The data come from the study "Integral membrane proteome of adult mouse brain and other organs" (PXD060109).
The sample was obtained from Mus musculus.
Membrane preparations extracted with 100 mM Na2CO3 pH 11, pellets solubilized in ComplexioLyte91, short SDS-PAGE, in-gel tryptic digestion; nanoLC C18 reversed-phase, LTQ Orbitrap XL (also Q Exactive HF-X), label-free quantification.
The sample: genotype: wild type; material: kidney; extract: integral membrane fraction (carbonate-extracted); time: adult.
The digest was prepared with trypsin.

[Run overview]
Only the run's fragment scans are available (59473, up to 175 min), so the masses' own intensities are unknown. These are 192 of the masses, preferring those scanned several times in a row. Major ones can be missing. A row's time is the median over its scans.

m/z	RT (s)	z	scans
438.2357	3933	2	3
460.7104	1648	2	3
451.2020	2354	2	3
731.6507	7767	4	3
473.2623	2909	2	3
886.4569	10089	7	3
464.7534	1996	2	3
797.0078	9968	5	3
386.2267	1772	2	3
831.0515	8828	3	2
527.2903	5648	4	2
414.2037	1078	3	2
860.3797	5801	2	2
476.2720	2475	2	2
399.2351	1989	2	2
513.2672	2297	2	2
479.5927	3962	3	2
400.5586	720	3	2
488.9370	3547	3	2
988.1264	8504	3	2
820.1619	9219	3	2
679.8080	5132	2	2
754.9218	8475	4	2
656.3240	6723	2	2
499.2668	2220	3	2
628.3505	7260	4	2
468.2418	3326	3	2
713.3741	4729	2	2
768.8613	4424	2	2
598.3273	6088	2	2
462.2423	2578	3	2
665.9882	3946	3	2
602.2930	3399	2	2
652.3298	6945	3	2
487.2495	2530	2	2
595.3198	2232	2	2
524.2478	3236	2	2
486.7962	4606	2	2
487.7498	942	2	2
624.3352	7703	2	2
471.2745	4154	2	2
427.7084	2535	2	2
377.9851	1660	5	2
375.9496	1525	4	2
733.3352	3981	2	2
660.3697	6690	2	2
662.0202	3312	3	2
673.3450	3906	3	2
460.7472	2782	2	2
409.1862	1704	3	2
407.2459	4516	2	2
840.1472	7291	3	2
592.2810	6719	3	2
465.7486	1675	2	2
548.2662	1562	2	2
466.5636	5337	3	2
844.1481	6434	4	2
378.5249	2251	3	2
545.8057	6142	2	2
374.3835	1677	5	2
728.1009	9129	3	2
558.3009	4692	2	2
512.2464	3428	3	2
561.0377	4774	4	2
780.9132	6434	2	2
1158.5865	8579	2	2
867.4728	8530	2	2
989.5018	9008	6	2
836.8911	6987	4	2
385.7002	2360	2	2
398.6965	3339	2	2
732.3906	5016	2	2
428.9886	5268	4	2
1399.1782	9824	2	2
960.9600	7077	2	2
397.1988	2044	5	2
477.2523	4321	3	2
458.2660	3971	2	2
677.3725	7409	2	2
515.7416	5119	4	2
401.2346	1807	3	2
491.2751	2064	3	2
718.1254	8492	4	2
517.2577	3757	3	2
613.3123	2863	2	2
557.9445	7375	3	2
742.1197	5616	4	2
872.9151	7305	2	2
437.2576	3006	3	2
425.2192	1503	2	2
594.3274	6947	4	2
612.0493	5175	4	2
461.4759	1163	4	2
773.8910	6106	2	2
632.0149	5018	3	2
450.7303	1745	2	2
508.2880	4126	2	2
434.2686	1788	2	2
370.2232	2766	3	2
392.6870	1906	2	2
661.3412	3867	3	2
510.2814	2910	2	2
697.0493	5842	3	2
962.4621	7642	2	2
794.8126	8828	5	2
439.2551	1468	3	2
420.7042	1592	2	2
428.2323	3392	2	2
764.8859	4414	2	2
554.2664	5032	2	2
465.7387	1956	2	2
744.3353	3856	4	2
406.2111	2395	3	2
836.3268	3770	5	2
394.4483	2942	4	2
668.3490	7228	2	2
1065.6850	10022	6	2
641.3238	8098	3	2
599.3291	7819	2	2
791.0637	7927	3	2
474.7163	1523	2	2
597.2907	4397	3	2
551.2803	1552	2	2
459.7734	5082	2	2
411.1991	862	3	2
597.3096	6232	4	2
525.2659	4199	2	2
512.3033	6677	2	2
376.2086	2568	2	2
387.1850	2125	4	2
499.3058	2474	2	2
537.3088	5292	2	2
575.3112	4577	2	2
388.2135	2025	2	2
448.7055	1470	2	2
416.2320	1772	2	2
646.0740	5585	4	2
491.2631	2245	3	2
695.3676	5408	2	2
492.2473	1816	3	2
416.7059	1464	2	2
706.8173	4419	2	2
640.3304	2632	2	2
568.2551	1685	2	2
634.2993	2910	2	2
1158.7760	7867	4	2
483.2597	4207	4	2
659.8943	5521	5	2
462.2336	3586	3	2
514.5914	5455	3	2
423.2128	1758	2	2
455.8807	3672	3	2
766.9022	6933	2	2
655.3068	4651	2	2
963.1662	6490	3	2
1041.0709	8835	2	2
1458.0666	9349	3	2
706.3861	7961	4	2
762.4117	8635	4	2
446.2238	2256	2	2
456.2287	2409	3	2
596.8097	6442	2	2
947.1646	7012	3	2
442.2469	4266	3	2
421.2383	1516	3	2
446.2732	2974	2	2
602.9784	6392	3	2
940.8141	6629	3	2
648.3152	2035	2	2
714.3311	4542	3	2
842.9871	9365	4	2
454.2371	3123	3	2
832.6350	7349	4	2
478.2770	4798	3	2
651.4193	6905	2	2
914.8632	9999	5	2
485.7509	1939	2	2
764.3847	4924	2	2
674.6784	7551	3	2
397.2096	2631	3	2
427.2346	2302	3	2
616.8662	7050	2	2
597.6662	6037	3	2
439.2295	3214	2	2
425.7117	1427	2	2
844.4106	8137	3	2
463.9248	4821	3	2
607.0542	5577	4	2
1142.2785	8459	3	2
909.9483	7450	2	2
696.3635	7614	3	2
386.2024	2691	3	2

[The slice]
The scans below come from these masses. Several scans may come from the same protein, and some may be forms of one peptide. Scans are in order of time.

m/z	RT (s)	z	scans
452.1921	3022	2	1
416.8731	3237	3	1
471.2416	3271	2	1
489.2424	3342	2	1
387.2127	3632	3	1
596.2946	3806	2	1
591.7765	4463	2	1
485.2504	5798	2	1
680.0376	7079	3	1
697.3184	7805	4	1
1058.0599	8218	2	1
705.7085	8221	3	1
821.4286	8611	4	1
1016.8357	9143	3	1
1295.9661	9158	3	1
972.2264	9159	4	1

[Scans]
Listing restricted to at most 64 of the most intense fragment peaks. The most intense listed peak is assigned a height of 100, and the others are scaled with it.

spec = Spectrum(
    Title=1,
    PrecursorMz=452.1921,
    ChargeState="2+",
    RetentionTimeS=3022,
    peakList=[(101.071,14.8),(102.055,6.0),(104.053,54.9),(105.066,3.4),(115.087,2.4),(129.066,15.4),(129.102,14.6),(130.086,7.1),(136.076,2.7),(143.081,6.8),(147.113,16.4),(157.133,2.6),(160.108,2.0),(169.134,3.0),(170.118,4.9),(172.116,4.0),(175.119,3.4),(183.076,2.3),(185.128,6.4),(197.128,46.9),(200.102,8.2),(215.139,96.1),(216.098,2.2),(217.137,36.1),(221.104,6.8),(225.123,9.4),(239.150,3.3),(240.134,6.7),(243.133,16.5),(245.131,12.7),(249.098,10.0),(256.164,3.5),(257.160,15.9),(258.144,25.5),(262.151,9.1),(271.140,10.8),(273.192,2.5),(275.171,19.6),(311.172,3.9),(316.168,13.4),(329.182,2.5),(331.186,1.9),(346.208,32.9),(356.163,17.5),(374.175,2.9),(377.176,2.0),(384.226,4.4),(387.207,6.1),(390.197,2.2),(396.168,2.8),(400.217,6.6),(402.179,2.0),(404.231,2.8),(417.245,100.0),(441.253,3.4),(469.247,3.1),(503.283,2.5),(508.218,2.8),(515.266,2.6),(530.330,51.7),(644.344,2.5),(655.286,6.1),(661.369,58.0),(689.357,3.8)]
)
Matched peaks: 175.119: y1 | 262.151: y2 | 377.176: y3 | 508.218: y4 | 655.286: y5 | 249.098: b2 | 396.168: b3 | 221.104: a2 | 101.071: immonium Q | 104.053: immonium M
Possible peptides:
- [-17.0265]-QHFMDSR - 90%
Likely co-fragmented peptide: EIMIAAQK [z=2] - 147.113: y1 | 243.133: b2 | 275.171: y2 | 346.208: y3 | 374.175: b3 | 417.245: y4 | 530.330: y5 | 661.369: y6

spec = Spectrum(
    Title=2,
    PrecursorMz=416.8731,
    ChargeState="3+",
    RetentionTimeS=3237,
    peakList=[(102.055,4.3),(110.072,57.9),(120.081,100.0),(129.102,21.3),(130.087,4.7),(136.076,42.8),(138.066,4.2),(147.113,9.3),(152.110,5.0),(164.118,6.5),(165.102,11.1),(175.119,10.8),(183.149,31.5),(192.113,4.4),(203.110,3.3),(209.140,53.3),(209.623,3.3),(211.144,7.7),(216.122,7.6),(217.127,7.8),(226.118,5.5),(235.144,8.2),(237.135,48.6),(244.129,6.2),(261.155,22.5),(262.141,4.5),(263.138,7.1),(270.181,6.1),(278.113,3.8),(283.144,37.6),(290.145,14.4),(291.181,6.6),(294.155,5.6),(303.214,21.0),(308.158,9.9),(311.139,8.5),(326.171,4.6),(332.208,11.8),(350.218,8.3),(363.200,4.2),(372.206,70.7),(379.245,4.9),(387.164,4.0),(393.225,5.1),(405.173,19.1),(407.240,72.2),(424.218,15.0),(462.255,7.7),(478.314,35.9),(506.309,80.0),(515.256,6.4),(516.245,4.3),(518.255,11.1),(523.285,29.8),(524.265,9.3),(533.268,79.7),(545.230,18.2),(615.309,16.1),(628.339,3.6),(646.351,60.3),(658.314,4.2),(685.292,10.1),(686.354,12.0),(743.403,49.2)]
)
Matched peaks: 147.113: y1 | 262.141: y2 | 462.255: y4 | 545.230: b5 | 658.314: b6 | 129.102: y1-H2O | 130.087: y1-NH3 | 244.129: y2-H2O | 102.055: immonium E
Possible peptides:
- DRGTDLESLDK - 90%
Likely co-fragmented peptide: HVLGVPLDDRK [z=3] - 237.135: b2 | 303.214: y2 | 350.218: b3 | 407.240: b4 | 506.309: b5 | 533.268: y4 | 646.351: y5 | 743.403: y6

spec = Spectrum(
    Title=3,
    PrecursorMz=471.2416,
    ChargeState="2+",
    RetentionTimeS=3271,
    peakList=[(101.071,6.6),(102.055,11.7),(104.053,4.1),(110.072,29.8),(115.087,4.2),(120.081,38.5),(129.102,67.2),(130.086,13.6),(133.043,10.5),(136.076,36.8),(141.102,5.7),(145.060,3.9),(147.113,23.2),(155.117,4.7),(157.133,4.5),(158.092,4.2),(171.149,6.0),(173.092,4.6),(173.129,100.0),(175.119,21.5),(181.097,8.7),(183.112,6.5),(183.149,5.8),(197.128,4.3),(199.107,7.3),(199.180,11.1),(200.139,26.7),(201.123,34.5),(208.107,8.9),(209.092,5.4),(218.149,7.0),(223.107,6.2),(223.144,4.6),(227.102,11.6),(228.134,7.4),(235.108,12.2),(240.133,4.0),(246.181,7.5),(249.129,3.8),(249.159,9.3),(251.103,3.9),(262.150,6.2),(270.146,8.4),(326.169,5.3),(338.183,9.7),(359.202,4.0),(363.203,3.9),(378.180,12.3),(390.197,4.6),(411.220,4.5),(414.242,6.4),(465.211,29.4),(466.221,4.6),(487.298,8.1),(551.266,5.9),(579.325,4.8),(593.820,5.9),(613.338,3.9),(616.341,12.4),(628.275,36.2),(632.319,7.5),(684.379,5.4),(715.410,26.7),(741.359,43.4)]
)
Matched peaks: 147.113: y1 | 218.149: y2 | 378.180: y3 | 465.211: y4 | 628.275: y5 | 741.359: y6 | 201.123: b2 | 129.102: y1-H2O | 130.086: y1-NH3 | 200.139: y2-H2O | 183.112: b2-H2O | 173.129: a2 | 133.043: immonium C(cam) | 136.076: immonium Y
Possible peptides:
- SLLYSC[+57.0215]AK - 99%

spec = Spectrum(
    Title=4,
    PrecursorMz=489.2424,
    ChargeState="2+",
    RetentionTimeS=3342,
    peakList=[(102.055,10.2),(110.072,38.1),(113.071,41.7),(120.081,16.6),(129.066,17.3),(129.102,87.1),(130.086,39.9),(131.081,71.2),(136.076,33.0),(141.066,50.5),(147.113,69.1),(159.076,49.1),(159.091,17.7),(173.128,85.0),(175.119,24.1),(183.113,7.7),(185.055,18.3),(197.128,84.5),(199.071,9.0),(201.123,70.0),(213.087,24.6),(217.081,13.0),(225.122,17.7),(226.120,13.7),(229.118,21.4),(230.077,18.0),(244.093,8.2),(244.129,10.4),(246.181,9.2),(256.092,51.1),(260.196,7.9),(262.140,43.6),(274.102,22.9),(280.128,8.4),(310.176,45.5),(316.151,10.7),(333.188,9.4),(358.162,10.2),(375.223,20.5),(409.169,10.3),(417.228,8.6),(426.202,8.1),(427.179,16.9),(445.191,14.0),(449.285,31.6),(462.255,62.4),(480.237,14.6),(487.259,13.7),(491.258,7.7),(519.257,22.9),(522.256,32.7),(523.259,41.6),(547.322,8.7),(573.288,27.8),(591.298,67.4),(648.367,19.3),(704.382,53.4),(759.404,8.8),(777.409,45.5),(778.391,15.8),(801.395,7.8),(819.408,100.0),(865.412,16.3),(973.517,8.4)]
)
Against scan 2, the neutral mass is about 271.13 Da lighter. The peaks in common include that scan's y1, y2 and y4. Shifted by that mass: scan 2's b5 to 274.102 (b3 here).
Matched peaks: 147.113: y1 | 262.140: y2 | 375.223: y3 | 462.255: y4 | 591.298: y5 | 704.382: y6 | 819.408: y7 | 159.076: b2 | 274.102: b3 | 129.102: y1-H2O | 130.086: y1-NH3 | 244.129: y2-H2O | 573.288: y5-H2O | 801.395: y7-H2O | 141.066: b2-H2O | 256.092: b3-H2O | 131.081: a2 | 480.237: precursor-H2O++ | 199.071: internal TD-H2O | 217.081: internal TD | 229.118: internal DL | 316.151: internal SLD | 358.162: internal DLE | 445.191: internal DLES | 102.055: immonium E
Possible peptides:
- GTDLESLDK - 99%
Likely co-fragmented peptide: SIETTLGTR [z=2] - 175.119: y1 | 201.123: b2 | 333.188: y3 | 547.322: y5 | 648.367: y6 | 777.409: y7

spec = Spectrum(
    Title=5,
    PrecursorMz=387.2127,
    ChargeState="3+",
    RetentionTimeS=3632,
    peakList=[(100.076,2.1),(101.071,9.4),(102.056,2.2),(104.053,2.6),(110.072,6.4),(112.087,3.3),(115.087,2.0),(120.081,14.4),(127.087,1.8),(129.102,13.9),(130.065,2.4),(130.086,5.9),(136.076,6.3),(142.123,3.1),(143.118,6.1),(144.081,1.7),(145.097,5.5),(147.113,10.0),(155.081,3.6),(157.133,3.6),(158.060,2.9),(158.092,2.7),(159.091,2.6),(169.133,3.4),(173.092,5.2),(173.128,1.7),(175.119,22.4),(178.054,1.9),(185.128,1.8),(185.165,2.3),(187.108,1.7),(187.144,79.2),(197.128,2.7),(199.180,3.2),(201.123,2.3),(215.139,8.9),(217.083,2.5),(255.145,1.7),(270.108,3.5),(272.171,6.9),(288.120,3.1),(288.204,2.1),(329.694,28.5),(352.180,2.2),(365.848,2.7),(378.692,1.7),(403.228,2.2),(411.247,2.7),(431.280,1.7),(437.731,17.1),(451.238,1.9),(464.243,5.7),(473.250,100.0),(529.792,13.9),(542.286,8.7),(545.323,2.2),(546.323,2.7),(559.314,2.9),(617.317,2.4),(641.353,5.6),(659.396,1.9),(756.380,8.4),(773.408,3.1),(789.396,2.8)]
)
Matched peaks: 175.119: y1 | 272.171: y2 | 559.314: y4 | 329.694: y5++ | 773.408: y6 | 437.731: y7++ | 473.250: y8++ | 529.792: y9++ | 215.139: b2 | 158.092: y1-NH3 | 255.145: y2-NH3 | 411.247: y3-NH3 | 542.286: y4-NH3 | 641.353: y5-NH3 | 756.380: y6-NH3 | 378.692: y6-NH3++ | 464.243: y8-H2O++ | 197.128: b2-H2O | 187.144: a2 | 145.097: internal AT-CO | 155.081: internal AT-H2O | 157.133: internal LA-CO | 173.092: internal AT | 185.128: internal LA | 217.083: internal TD | 270.108: internal ATD-H2O | 288.120: internal ATD | 104.053: immonium M | 112.087: immonium R-NH3
Possible peptides:
- TLATDVMRPR - 99%

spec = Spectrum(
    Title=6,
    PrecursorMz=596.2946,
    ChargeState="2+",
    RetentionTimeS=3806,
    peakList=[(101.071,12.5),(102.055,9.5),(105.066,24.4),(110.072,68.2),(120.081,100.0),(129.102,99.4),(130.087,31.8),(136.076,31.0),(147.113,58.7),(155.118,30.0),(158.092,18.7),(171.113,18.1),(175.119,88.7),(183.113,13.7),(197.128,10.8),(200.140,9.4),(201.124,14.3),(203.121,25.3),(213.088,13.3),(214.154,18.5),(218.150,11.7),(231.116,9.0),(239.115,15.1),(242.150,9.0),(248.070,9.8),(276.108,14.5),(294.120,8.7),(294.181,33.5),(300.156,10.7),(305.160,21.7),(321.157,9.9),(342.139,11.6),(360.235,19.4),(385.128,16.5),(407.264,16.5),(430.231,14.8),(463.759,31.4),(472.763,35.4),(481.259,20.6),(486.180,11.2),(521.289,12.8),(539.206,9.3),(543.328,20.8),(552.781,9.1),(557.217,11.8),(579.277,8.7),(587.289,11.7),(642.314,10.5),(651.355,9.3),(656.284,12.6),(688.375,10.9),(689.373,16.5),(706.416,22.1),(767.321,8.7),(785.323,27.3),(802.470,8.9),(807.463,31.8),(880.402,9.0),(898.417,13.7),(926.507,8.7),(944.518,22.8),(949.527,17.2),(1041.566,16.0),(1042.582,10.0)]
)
Matched peaks: 147.113: y1 | 294.181: y2 | 407.264: y3 | 706.416: y6 | 807.463: y7 | 944.518: y8 | 472.763: y8++ | 552.781: y9++ | 248.070: b2 | 385.128: b3 | 486.180: b4 | 557.217: b5 | 656.284: b6 | 785.323: b7 | 898.417: b8 | 129.102: y1-H2O | 130.087: y1-NH3 | 926.507: y8-H2O | 463.759: y8-H2O++ | 539.206: b5-H2O | 767.321: b7-H2O | 880.402: b8-H2O | 587.289: precursor-H2O++ | 171.113: internal AV | 239.115: internal HT | 300.156: internal AVE | 102.055: immonium E | 110.072: immonium H | 120.081: immonium F
Possible peptides:
- SC[+57.0215]HTAVELFK - 99%

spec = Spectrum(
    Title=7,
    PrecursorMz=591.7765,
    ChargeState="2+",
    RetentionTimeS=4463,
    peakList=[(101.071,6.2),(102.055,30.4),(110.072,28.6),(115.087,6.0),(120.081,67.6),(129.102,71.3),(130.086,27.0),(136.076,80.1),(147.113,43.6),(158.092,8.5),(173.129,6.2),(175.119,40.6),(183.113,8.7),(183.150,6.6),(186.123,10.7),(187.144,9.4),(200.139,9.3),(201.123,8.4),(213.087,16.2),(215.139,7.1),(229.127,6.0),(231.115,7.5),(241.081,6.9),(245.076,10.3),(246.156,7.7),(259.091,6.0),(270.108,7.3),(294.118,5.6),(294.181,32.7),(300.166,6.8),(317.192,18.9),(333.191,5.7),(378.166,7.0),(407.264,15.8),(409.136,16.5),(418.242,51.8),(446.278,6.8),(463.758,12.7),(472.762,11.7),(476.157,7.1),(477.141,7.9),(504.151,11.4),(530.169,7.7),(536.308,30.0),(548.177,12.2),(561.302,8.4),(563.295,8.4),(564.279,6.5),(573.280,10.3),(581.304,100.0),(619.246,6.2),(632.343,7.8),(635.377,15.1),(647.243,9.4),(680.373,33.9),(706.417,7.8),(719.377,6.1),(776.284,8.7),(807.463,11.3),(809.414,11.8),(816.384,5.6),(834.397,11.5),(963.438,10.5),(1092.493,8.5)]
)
Against scan 6, the neutral mass is about 9.04 Da lighter. The peaks in common include scan 6's y1, y2, y3, y6, y7 and y8++. Moved by the same mass: scan 6's b4 to 477.141, b5 to 548.177, b6 to 647.243, b7 to 776.284.
Matched peaks: 147.113: y1 | 294.181: y2 | 407.264: y3 | 536.308: y4 | 635.377: y5 | 706.417: y6 | 807.463: y7 | 472.762: y8++ | 477.141: b4 | 548.177: b5 | 647.243: b6 | 776.284: b7 | 129.102: y1-H2O | 130.086: y1-NH3 | 463.758: y8-H2O++ | 530.169: b5-H2O | 619.246: a6 | 102.055: immonium E | 110.072: immonium H | 120.081: immonium F
Possible peptides:
- SC[+47.9847]HTAVELFK - 90%

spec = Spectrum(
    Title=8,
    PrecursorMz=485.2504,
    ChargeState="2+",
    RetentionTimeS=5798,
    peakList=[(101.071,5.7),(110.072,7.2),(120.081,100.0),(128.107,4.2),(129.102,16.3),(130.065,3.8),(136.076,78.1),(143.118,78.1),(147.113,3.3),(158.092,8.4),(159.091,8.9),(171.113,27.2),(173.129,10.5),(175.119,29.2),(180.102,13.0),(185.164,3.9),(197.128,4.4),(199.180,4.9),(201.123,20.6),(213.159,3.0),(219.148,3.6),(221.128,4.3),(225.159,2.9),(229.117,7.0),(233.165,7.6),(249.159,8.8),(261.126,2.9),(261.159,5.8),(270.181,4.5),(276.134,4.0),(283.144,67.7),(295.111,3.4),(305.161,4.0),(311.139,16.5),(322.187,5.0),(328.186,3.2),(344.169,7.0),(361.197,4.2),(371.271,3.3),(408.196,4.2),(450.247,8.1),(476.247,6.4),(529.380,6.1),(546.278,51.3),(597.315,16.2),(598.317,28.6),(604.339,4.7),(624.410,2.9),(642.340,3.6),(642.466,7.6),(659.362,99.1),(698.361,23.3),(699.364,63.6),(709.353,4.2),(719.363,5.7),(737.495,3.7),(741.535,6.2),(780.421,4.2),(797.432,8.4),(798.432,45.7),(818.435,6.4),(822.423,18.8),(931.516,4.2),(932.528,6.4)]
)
Matched peaks: 175.119: y1 | 361.197: y2 | 546.278: y4 | 659.362: y5 | 822.423: y6 | 311.139: b2 | 158.092: y1-NH3 | 344.169: y2-NH3 | 642.340: y5-NH3 | 283.144: a2 | 476.247: precursor-H2O++ | 101.071: immonium Q | 120.081: immonium F | 136.076: immonium Y | 159.091: immonium W
Possible peptides:
- FYLGQWR - 99%
Likely co-fragmented peptide: GIVTFQFR [z=2] - 171.113: b2 | 270.181: b3 | 322.187: y2 | 450.247: y3 | 597.315: y4 | 698.361: y5 | 797.432: y6

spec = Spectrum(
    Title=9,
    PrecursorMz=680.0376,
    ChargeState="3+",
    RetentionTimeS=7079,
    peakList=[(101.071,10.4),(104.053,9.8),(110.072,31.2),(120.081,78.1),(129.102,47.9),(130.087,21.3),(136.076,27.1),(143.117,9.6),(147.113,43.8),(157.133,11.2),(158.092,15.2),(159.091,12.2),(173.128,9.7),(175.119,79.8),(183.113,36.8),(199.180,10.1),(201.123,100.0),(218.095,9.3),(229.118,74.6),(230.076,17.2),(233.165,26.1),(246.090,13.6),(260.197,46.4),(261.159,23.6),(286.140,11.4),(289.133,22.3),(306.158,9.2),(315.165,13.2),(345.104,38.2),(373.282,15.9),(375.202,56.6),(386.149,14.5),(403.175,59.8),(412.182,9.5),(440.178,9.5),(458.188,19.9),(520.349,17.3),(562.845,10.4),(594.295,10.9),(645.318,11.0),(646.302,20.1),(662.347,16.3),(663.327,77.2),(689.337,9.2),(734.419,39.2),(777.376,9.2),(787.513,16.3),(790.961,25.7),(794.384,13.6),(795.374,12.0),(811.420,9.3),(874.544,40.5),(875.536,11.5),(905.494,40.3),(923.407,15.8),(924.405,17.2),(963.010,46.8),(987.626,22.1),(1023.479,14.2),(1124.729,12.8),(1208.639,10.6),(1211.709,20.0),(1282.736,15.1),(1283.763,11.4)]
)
Matched peaks: 147.113: y1 | 260.197: y2 | 373.282: y3 | 520.349: y4 | 787.513: y7 | 874.544: y8 | 987.626: y9 | 562.845: y10++ | 1211.709: y11 | 734.419: y14++ | 790.961: y15++ | 905.494: y18++ | 963.010: y19++ | 229.118: b2 | 286.140: b3 | 458.188: b5 | 129.102: y1-H2O | 130.087: y1-NH3 | 440.178: b5-H2O | 646.302: b14-NH3++ | 201.123: a2 | 230.076: internal DGG | 233.165: internal IF-CO | 261.159: internal IF | 345.104: internal DGGD | 101.071: immonium Q | 110.072: immonium H | 120.081: immonium F
Possible peptides:
- IDGGDIGQASHLSGPIFILK - 99%

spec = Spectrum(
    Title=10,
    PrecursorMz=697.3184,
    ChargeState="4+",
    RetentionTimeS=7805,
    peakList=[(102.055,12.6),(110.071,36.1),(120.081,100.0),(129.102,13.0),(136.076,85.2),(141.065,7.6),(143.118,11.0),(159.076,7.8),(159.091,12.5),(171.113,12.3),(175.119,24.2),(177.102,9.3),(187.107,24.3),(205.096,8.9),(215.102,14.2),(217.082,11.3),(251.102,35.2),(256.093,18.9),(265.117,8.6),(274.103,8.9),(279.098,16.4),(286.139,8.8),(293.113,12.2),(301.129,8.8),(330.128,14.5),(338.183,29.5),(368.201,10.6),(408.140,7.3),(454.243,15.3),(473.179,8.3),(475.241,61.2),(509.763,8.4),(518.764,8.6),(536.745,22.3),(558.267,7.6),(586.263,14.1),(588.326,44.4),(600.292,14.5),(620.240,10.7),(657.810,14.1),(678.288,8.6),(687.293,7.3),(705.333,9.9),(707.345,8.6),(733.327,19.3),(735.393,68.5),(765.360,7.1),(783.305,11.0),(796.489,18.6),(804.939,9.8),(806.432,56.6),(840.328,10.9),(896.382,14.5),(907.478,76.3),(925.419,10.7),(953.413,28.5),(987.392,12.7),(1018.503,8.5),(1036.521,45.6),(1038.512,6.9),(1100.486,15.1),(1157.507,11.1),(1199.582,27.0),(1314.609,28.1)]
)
Matched peaks: 175.119: y1 | 338.183: y2 | 475.241: y3 | 588.326: y4 | 735.393: y5 | 368.201: y5++ | 806.432: y6 | 907.478: y7 | 454.243: y7++ | 1036.521: y8 | 518.764: y8++ | 1199.582: y9 | 600.292: y9++ | 1314.609: y10 | 657.810: y10++ | 707.345: y11++ | 171.113: b2 | 286.139: b3 | 586.263: b5 | 733.327: b6 | 953.413: b8 | 1100.486: b9 | 1157.507: b10 | 687.293: b12++ | 1018.503: y8-H2O | 509.763: y8-H2O++ | 678.288: b12-H2O++ | 143.118: a2 | 558.267: a5 | 705.333: a6 | 925.419: a8 | 141.065: internal GT-H2O | 159.076: internal GT | 177.102: internal GF-CO | 187.107: internal DV-CO | 205.096: internal GF | 215.102: internal DV | 217.082: internal TD | 251.102: internal DY-CO | 256.093: internal GTD-H2O | 265.117: internal YE-CO | 274.103: internal GTD | 279.098: internal DY | 293.113: internal YE | 301.129: internal YH | 330.128: internal DVD | 408.140: internal DYE | 473.179: internal GDYH | 102.055: immonium E | 110.071: immonium H | 120.081: immonium F | 136.076: immonium Y
Possible peptides:
- LGDYHFYGFGTDVDYETAFIHYR - 99%

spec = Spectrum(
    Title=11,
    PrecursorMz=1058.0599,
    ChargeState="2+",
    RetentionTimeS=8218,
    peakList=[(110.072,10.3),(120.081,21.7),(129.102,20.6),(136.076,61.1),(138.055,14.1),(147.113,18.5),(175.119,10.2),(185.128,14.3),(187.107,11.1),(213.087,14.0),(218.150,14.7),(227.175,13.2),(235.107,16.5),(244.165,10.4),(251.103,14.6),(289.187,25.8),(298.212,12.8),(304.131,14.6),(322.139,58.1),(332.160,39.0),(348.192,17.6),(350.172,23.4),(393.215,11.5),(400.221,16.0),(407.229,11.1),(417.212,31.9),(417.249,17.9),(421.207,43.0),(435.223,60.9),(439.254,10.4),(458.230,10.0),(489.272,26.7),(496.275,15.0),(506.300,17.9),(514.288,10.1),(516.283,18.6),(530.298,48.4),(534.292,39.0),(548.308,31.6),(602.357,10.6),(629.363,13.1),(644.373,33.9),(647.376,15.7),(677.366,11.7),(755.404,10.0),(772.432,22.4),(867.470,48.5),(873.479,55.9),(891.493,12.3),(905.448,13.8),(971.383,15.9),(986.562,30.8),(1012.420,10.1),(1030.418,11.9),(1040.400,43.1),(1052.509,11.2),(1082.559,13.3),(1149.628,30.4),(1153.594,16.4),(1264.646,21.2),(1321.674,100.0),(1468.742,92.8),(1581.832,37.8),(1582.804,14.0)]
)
Matched peaks: 147.113: y1 | 218.150: y2 | 289.187: y3 | 417.249: y4 | 644.373: y6 | 772.432: y7 | 873.479: y8 | 986.562: y9 | 1149.628: y10 | 1264.646: y11 | 1321.674: y12 | 1468.742: y13 | 1581.832: y14 | 187.107: b2 | 350.172: b3 | 421.207: b4 | 534.292: b5 | 647.376: b6 | 129.102: y1-H2O | 400.221: y4-NH3 | 755.404: y7-NH3 | 332.160: b3-H2O | 516.283: b5-H2O | 629.363: b6-H2O | 393.215: a4 | 506.300: a5 | 185.128: internal AL | 227.175: internal LL | 235.107: internal YA | 251.103: internal SY | 298.212: internal ALL | 304.131: internal SYA-H2O | 322.139: internal SYA | 348.192: internal YAL | 435.223: internal SYAL | 120.081: immonium F | 136.076: immonium Y
Possible peptides:
- VSYALLFGDYLTQNIQAAK - 99%

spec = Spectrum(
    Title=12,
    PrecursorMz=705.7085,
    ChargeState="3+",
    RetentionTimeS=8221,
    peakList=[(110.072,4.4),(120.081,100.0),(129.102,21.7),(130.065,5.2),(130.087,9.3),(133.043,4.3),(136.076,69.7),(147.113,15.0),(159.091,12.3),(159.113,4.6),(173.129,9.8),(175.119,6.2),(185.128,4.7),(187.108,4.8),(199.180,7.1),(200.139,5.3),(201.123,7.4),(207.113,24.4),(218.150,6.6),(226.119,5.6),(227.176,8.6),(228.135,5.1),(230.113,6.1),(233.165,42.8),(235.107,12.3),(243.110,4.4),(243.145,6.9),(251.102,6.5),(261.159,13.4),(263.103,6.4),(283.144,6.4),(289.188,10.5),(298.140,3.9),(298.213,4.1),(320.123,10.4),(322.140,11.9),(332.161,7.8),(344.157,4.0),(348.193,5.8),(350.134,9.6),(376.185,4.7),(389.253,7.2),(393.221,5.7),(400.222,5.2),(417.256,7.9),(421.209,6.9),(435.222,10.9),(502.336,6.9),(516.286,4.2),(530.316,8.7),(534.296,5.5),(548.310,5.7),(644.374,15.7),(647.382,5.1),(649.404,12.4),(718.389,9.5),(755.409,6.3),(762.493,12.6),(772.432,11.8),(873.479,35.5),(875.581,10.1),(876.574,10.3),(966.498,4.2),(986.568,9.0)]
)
Same neutral mass as scan 11, at another charge and at about the same time. Recurring here: that scan's b6, y1, y2, y3, y6, y7, y8 and y9.
Matched peaks: 147.113: y1 | 218.150: y2 | 289.188: y3 | 644.374: y6 | 772.432: y7 | 873.479: y8 | 986.568: y9 | 187.108: b2 | 421.209: b4 | 534.296: b5 | 647.382: b6 | 966.498: b9 | 129.102: y1-H2O | 130.087: y1-NH3 | 200.139: y2-H2O | 201.123: y2-NH3 | 400.222: y4-NH3 | 755.409: y7-NH3 | 332.161: b3-H2O | 516.286: b5-H2O | 159.113: a2 | 185.128: internal AL | 199.180: internal LL-CO | 207.113: internal YA-CO | 227.176: internal LL | 228.135: internal NI | 230.113: internal TQ | 235.107: internal YA | 243.110: internal QN | 251.102: internal SY | 298.213: internal ALL | 320.123: internal FGD | 322.140: internal SYA | 344.157: internal TQN | 348.193: internal YAL | 435.222: internal SYAL | 120.081: immonium F | 136.076: immonium Y
Possible peptides:
- VSYALLFGDYLTQNIQAAK - 99%
Likely co-fragmented peptide: LFDSIC[+57.0215]NNKWFTDTSIILFLNKK [z=4] - 261.159: b2 | 376.185: b3 | 389.253: y3 | 502.336: y4 | 649.404: y5 | 762.493: y6

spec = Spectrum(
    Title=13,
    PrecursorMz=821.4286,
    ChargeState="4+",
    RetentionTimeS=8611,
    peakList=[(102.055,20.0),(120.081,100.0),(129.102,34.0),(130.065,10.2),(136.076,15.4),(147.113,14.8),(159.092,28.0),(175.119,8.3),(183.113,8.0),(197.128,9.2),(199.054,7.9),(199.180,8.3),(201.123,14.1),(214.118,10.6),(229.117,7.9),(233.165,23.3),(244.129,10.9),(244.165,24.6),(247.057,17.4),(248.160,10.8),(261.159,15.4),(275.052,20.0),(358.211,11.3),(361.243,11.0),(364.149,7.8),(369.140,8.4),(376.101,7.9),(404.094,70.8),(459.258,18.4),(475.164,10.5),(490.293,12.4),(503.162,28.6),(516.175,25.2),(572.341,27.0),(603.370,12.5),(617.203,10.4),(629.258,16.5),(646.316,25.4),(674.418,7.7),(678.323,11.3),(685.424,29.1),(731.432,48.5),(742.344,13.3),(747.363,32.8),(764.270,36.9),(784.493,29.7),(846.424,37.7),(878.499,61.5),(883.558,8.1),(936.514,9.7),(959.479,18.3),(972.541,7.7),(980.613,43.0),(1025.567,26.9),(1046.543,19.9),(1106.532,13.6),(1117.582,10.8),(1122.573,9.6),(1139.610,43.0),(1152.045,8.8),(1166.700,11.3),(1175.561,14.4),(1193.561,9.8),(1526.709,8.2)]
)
Matched peaks: 147.113: y1 | 244.165: y2 | 358.211: y3 | 459.258: y4 | 572.341: y5 | 685.424: y6 | 784.493: y7 | 883.558: y8 | 980.613: y9 | 1166.700: y10 | 936.514: y16++ | 261.159: b2 | 1106.532: b9 | 1193.561: b10 | 1526.709: b13 | 1152.045: b19++ | 129.102: y1-H2O | 1175.561: b10-H2O | 233.165: a2 | 364.149: internal TFD | 120.081: immonium F | 159.092: immonium W
Possible peptides:
- IFAFDHDLFSFADVTFDKWPVVLITNPK - 99%

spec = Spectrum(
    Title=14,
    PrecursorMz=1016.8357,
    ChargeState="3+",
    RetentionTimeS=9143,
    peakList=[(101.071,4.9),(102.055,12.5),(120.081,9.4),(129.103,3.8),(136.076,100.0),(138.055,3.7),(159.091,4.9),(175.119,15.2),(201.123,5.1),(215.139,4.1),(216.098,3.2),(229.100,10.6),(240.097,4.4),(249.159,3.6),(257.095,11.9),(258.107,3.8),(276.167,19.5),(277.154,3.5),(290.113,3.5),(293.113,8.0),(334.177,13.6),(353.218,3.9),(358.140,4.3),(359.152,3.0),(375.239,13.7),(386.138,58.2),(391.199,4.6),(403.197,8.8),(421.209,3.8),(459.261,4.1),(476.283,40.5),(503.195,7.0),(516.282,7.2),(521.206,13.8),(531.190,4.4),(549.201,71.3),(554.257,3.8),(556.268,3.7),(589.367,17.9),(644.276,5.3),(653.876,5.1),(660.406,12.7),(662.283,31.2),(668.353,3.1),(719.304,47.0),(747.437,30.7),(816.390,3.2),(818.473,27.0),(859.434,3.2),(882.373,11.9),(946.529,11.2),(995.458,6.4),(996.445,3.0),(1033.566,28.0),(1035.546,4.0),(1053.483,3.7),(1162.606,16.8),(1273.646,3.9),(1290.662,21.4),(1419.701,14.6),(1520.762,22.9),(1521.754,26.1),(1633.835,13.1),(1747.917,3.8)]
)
Matched peaks: 175.119: y1 | 276.167: y2 | 375.239: y3 | 476.283: y4 | 589.367: y5 | 660.406: y6 | 747.437: y7 | 818.473: y8 | 946.529: y9 | 1033.566: y10 | 1162.606: y11 | 1290.662: y12 | 1419.701: y13 | 1520.762: y14 | 1633.835: y15 | 257.095: b2 | 386.138: b3 | 549.201: b4 | 662.283: b5 | 719.304: b6 | 882.373: b7 | 995.458: b8 | 459.261: y4-NH3 | 1273.646: y12-NH3 | 531.190: b4-H2O | 644.276: b5-H2O | 229.100: a2 | 358.140: a3 | 521.206: a4 | 201.123: internal SI | 215.139: internal LT | 216.098: internal SQ | 240.097: internal EQ-H2O | 249.159: internal YL-CO | 258.107: internal EQ | 277.154: internal YL | 293.113: internal EY | 334.177: internal YLG | 391.199: internal GYLG | 421.209: internal LGYS | 101.071: immonium Q | 102.055: immonium E | 136.076: immonium Y | 1521.754: y14 isotope
Possible peptides:
- C[+39.9949]LEYLGYLGYSILTEQESQASAITVTR - 75%
- something else - 25%

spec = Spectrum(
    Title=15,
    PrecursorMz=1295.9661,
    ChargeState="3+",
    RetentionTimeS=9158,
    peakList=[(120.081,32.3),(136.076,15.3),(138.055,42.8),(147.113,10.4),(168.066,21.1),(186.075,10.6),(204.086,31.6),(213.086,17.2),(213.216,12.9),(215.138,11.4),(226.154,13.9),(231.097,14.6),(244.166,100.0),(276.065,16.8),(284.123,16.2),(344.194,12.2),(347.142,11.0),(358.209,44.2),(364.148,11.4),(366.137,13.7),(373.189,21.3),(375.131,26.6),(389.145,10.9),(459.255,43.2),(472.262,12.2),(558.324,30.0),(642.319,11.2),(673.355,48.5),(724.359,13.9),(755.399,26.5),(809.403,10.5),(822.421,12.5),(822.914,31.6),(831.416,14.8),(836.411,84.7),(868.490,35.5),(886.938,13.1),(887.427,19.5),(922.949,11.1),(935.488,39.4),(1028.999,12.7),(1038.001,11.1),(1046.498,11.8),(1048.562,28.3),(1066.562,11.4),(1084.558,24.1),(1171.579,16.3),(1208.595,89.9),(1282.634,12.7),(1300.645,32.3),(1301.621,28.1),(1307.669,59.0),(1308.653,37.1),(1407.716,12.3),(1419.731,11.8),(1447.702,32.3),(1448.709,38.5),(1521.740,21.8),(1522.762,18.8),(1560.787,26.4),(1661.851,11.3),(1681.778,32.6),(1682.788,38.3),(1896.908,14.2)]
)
Matched peaks: 147.113: y1 | 244.166: y2 | 358.209: y3 | 459.255: y4 | 558.324: y5 | 673.355: y6 | 836.411: y7 | 935.488: y8 | 1048.562: y9 | 1208.595: y10 | 1307.669: y11 | 1521.740: y13 | 1681.778: y14 | 755.399: b6 | 868.490: b7 | 1084.558: b9 | 1171.579: b10 | 1300.645: b11 | 1447.702: b12 | 724.359: b12++ | 1560.787: b13 | 1661.851: b14 | 831.416: b14++ | 1046.498: b18++ | 226.154: y2-H2O | 1066.562: b9-H2O | 1282.634: b11-H2O | 822.421: b14-H2O++ | 886.938: b15-H2O++ | 213.086: internal TE-H2O | 215.138: internal LT | 231.097: internal TE | 276.065: internal C[+57.0215]D | 364.148: internal SEF | 373.189: internal VC[+57.0215]L | 375.131: internal C[+57.0215]DV | 389.145: internal IC[+57.0215]D | 120.081: immonium F | 136.076: immonium Y | 1448.709: b12 isotope | 1682.788: y14 isotope
Possible peptides:
- YLLLHDISESEFLTEAETIC[+57.0215]DVVC[+57.0215]LVYDVTNPK - 99%

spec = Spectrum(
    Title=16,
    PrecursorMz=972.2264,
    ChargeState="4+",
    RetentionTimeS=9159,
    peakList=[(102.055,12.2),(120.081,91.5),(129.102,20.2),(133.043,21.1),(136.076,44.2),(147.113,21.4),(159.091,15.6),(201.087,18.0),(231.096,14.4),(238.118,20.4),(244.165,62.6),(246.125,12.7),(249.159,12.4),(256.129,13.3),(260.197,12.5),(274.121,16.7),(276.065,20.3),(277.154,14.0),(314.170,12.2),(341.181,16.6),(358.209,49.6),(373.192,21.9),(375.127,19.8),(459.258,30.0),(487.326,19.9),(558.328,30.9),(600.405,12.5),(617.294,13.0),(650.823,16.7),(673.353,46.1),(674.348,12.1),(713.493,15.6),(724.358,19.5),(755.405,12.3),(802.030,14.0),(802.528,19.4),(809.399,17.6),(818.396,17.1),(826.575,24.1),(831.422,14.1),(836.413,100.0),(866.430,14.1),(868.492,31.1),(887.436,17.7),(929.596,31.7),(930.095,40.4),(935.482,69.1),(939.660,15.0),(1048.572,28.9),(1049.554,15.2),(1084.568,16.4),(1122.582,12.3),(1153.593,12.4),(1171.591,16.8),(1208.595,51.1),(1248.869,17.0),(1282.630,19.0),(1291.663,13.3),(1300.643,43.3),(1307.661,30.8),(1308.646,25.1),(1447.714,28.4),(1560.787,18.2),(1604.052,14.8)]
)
The same neutral mass as scan 15, at another charge and at about the same time. Shared peaks include scan 15's y4, y5, y6, y7, y8, y9, y10 and y11.
Matched peaks: 147.113: y1 | 244.165: y2 | 358.209: y3 | 459.258: y4 | 558.328: y5 | 673.353: y6 | 836.413: y7 | 935.482: y8 | 1048.572: y9 | 1208.595: y10 | 1307.661: y11 | 277.154: b2 | 755.405: b6 | 868.492: b7 | 1084.568: b9 | 1171.591: b10 | 1300.643: b11 | 650.823: b11++ | 1447.714: b12 | 724.358: b12++ | 1560.787: b13 | 831.422: b14++ | 129.102: y1-H2O | 341.181: y3-NH3 | 818.396: y7-H2O | 1153.593: b10-H2O | 1282.630: b11-H2O | 249.159: a2 | 231.096: internal TE | 246.125: internal IC[+57.0215]-CO | 274.121: internal IC[+57.0215] | 276.065: internal C[+57.0215]D | 373.192: internal VC[+57.0215]L | 102.055: immonium E | 120.081: immonium F | 133.043: immonium C(cam) | 136.076: immonium Y
Possible peptides:
- YLLLHDISESEFLTEAETIC[+57.0215]DVVC[+57.0215]LVYDVTNPK - 99%
Likely co-fragmented peptide: AELIEHPM[+15.9949]SIGLGDATLYVPSAPLSGPVLILILNILK [z=4] - 201.087: b2 | 260.197: y2 | 314.170: b3 | 487.326: y4 | 600.405: y5 | 713.493: y6 | 826.575: y7 | 939.660: y8 | 1248.869: y11

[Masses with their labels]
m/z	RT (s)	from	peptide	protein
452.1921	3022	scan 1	[-17.0265]-QHFMDSR	Rhot1
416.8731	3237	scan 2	DRGTDLESLDK	Yme1l1
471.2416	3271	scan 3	SLLYSC[+57.0215]AK	Tmem62
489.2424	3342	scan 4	GTDLESLDK	Yme1l1
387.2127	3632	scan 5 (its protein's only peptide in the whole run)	TLATDVMRPR	Clcn4 (rests on one peptide)
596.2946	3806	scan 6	SC[+57.0215]HTAVELFK	Sel1l
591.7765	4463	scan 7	SC[+47.9847]HTAVELFK	Sel1l
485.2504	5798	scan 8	FYLGQWR	Tm2d3
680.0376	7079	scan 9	IDGGDIGQASHLSGPIFILK	Tmem62
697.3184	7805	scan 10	LGDYHFYGFGTDVDYETAFIHYR	Sel1l
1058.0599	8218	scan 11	VSYALLFGDYLTQNIQAAK	Sel1l
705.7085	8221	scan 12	VSYALLFGDYLTQNIQAAK	Sel1l
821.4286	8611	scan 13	IFAFDHDLFSFADVTFDKWPVVLITNPK	Tmem62
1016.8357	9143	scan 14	C[+39.9949]LEYLGYLGYSILTEQESQASAITVTR (uncertain)	Rhot1, if the peptide is right
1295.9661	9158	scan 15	YLLLHDISESEFLTEAETIC[+57.0215]DVVC[+57.0215]LVYDVTNPK	Rhot1
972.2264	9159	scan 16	YLLLHDISESEFLTEAETIC[+57.0215]DVVC[+57.0215]LVYDVTNPK	Rhot1

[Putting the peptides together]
- Scans 1, 15 and 16: 2 peptides of Mitochondrial Rho GTPase 1 (Rhot1, Q8BG51). These scans cover residues 483-515 and 526-532 of its 631 residues. Scan 14 may belong here too.
- Scans 2 and 4: 2 peptides of ATP-dependent zinc metalloprotease YME1L1 (Yme1l1, O88967). These scans cover residues 185-195 of its 715 residues.
- Scans 3, 9 and 13: 3 peptides of Transmembrane protein 62 (Tmem62, Q8BXJ9). These scans cover residues 292-327 and 357-376 of its 643 residues.
- Scans 6, 7, 10, 11 and 12: 3 peptides of Protein sel-1 homolog 1 (Sel1l, Q9Z2G6). These scans cover residues 221-239, 534-543 and 629-651 of its 790 residues.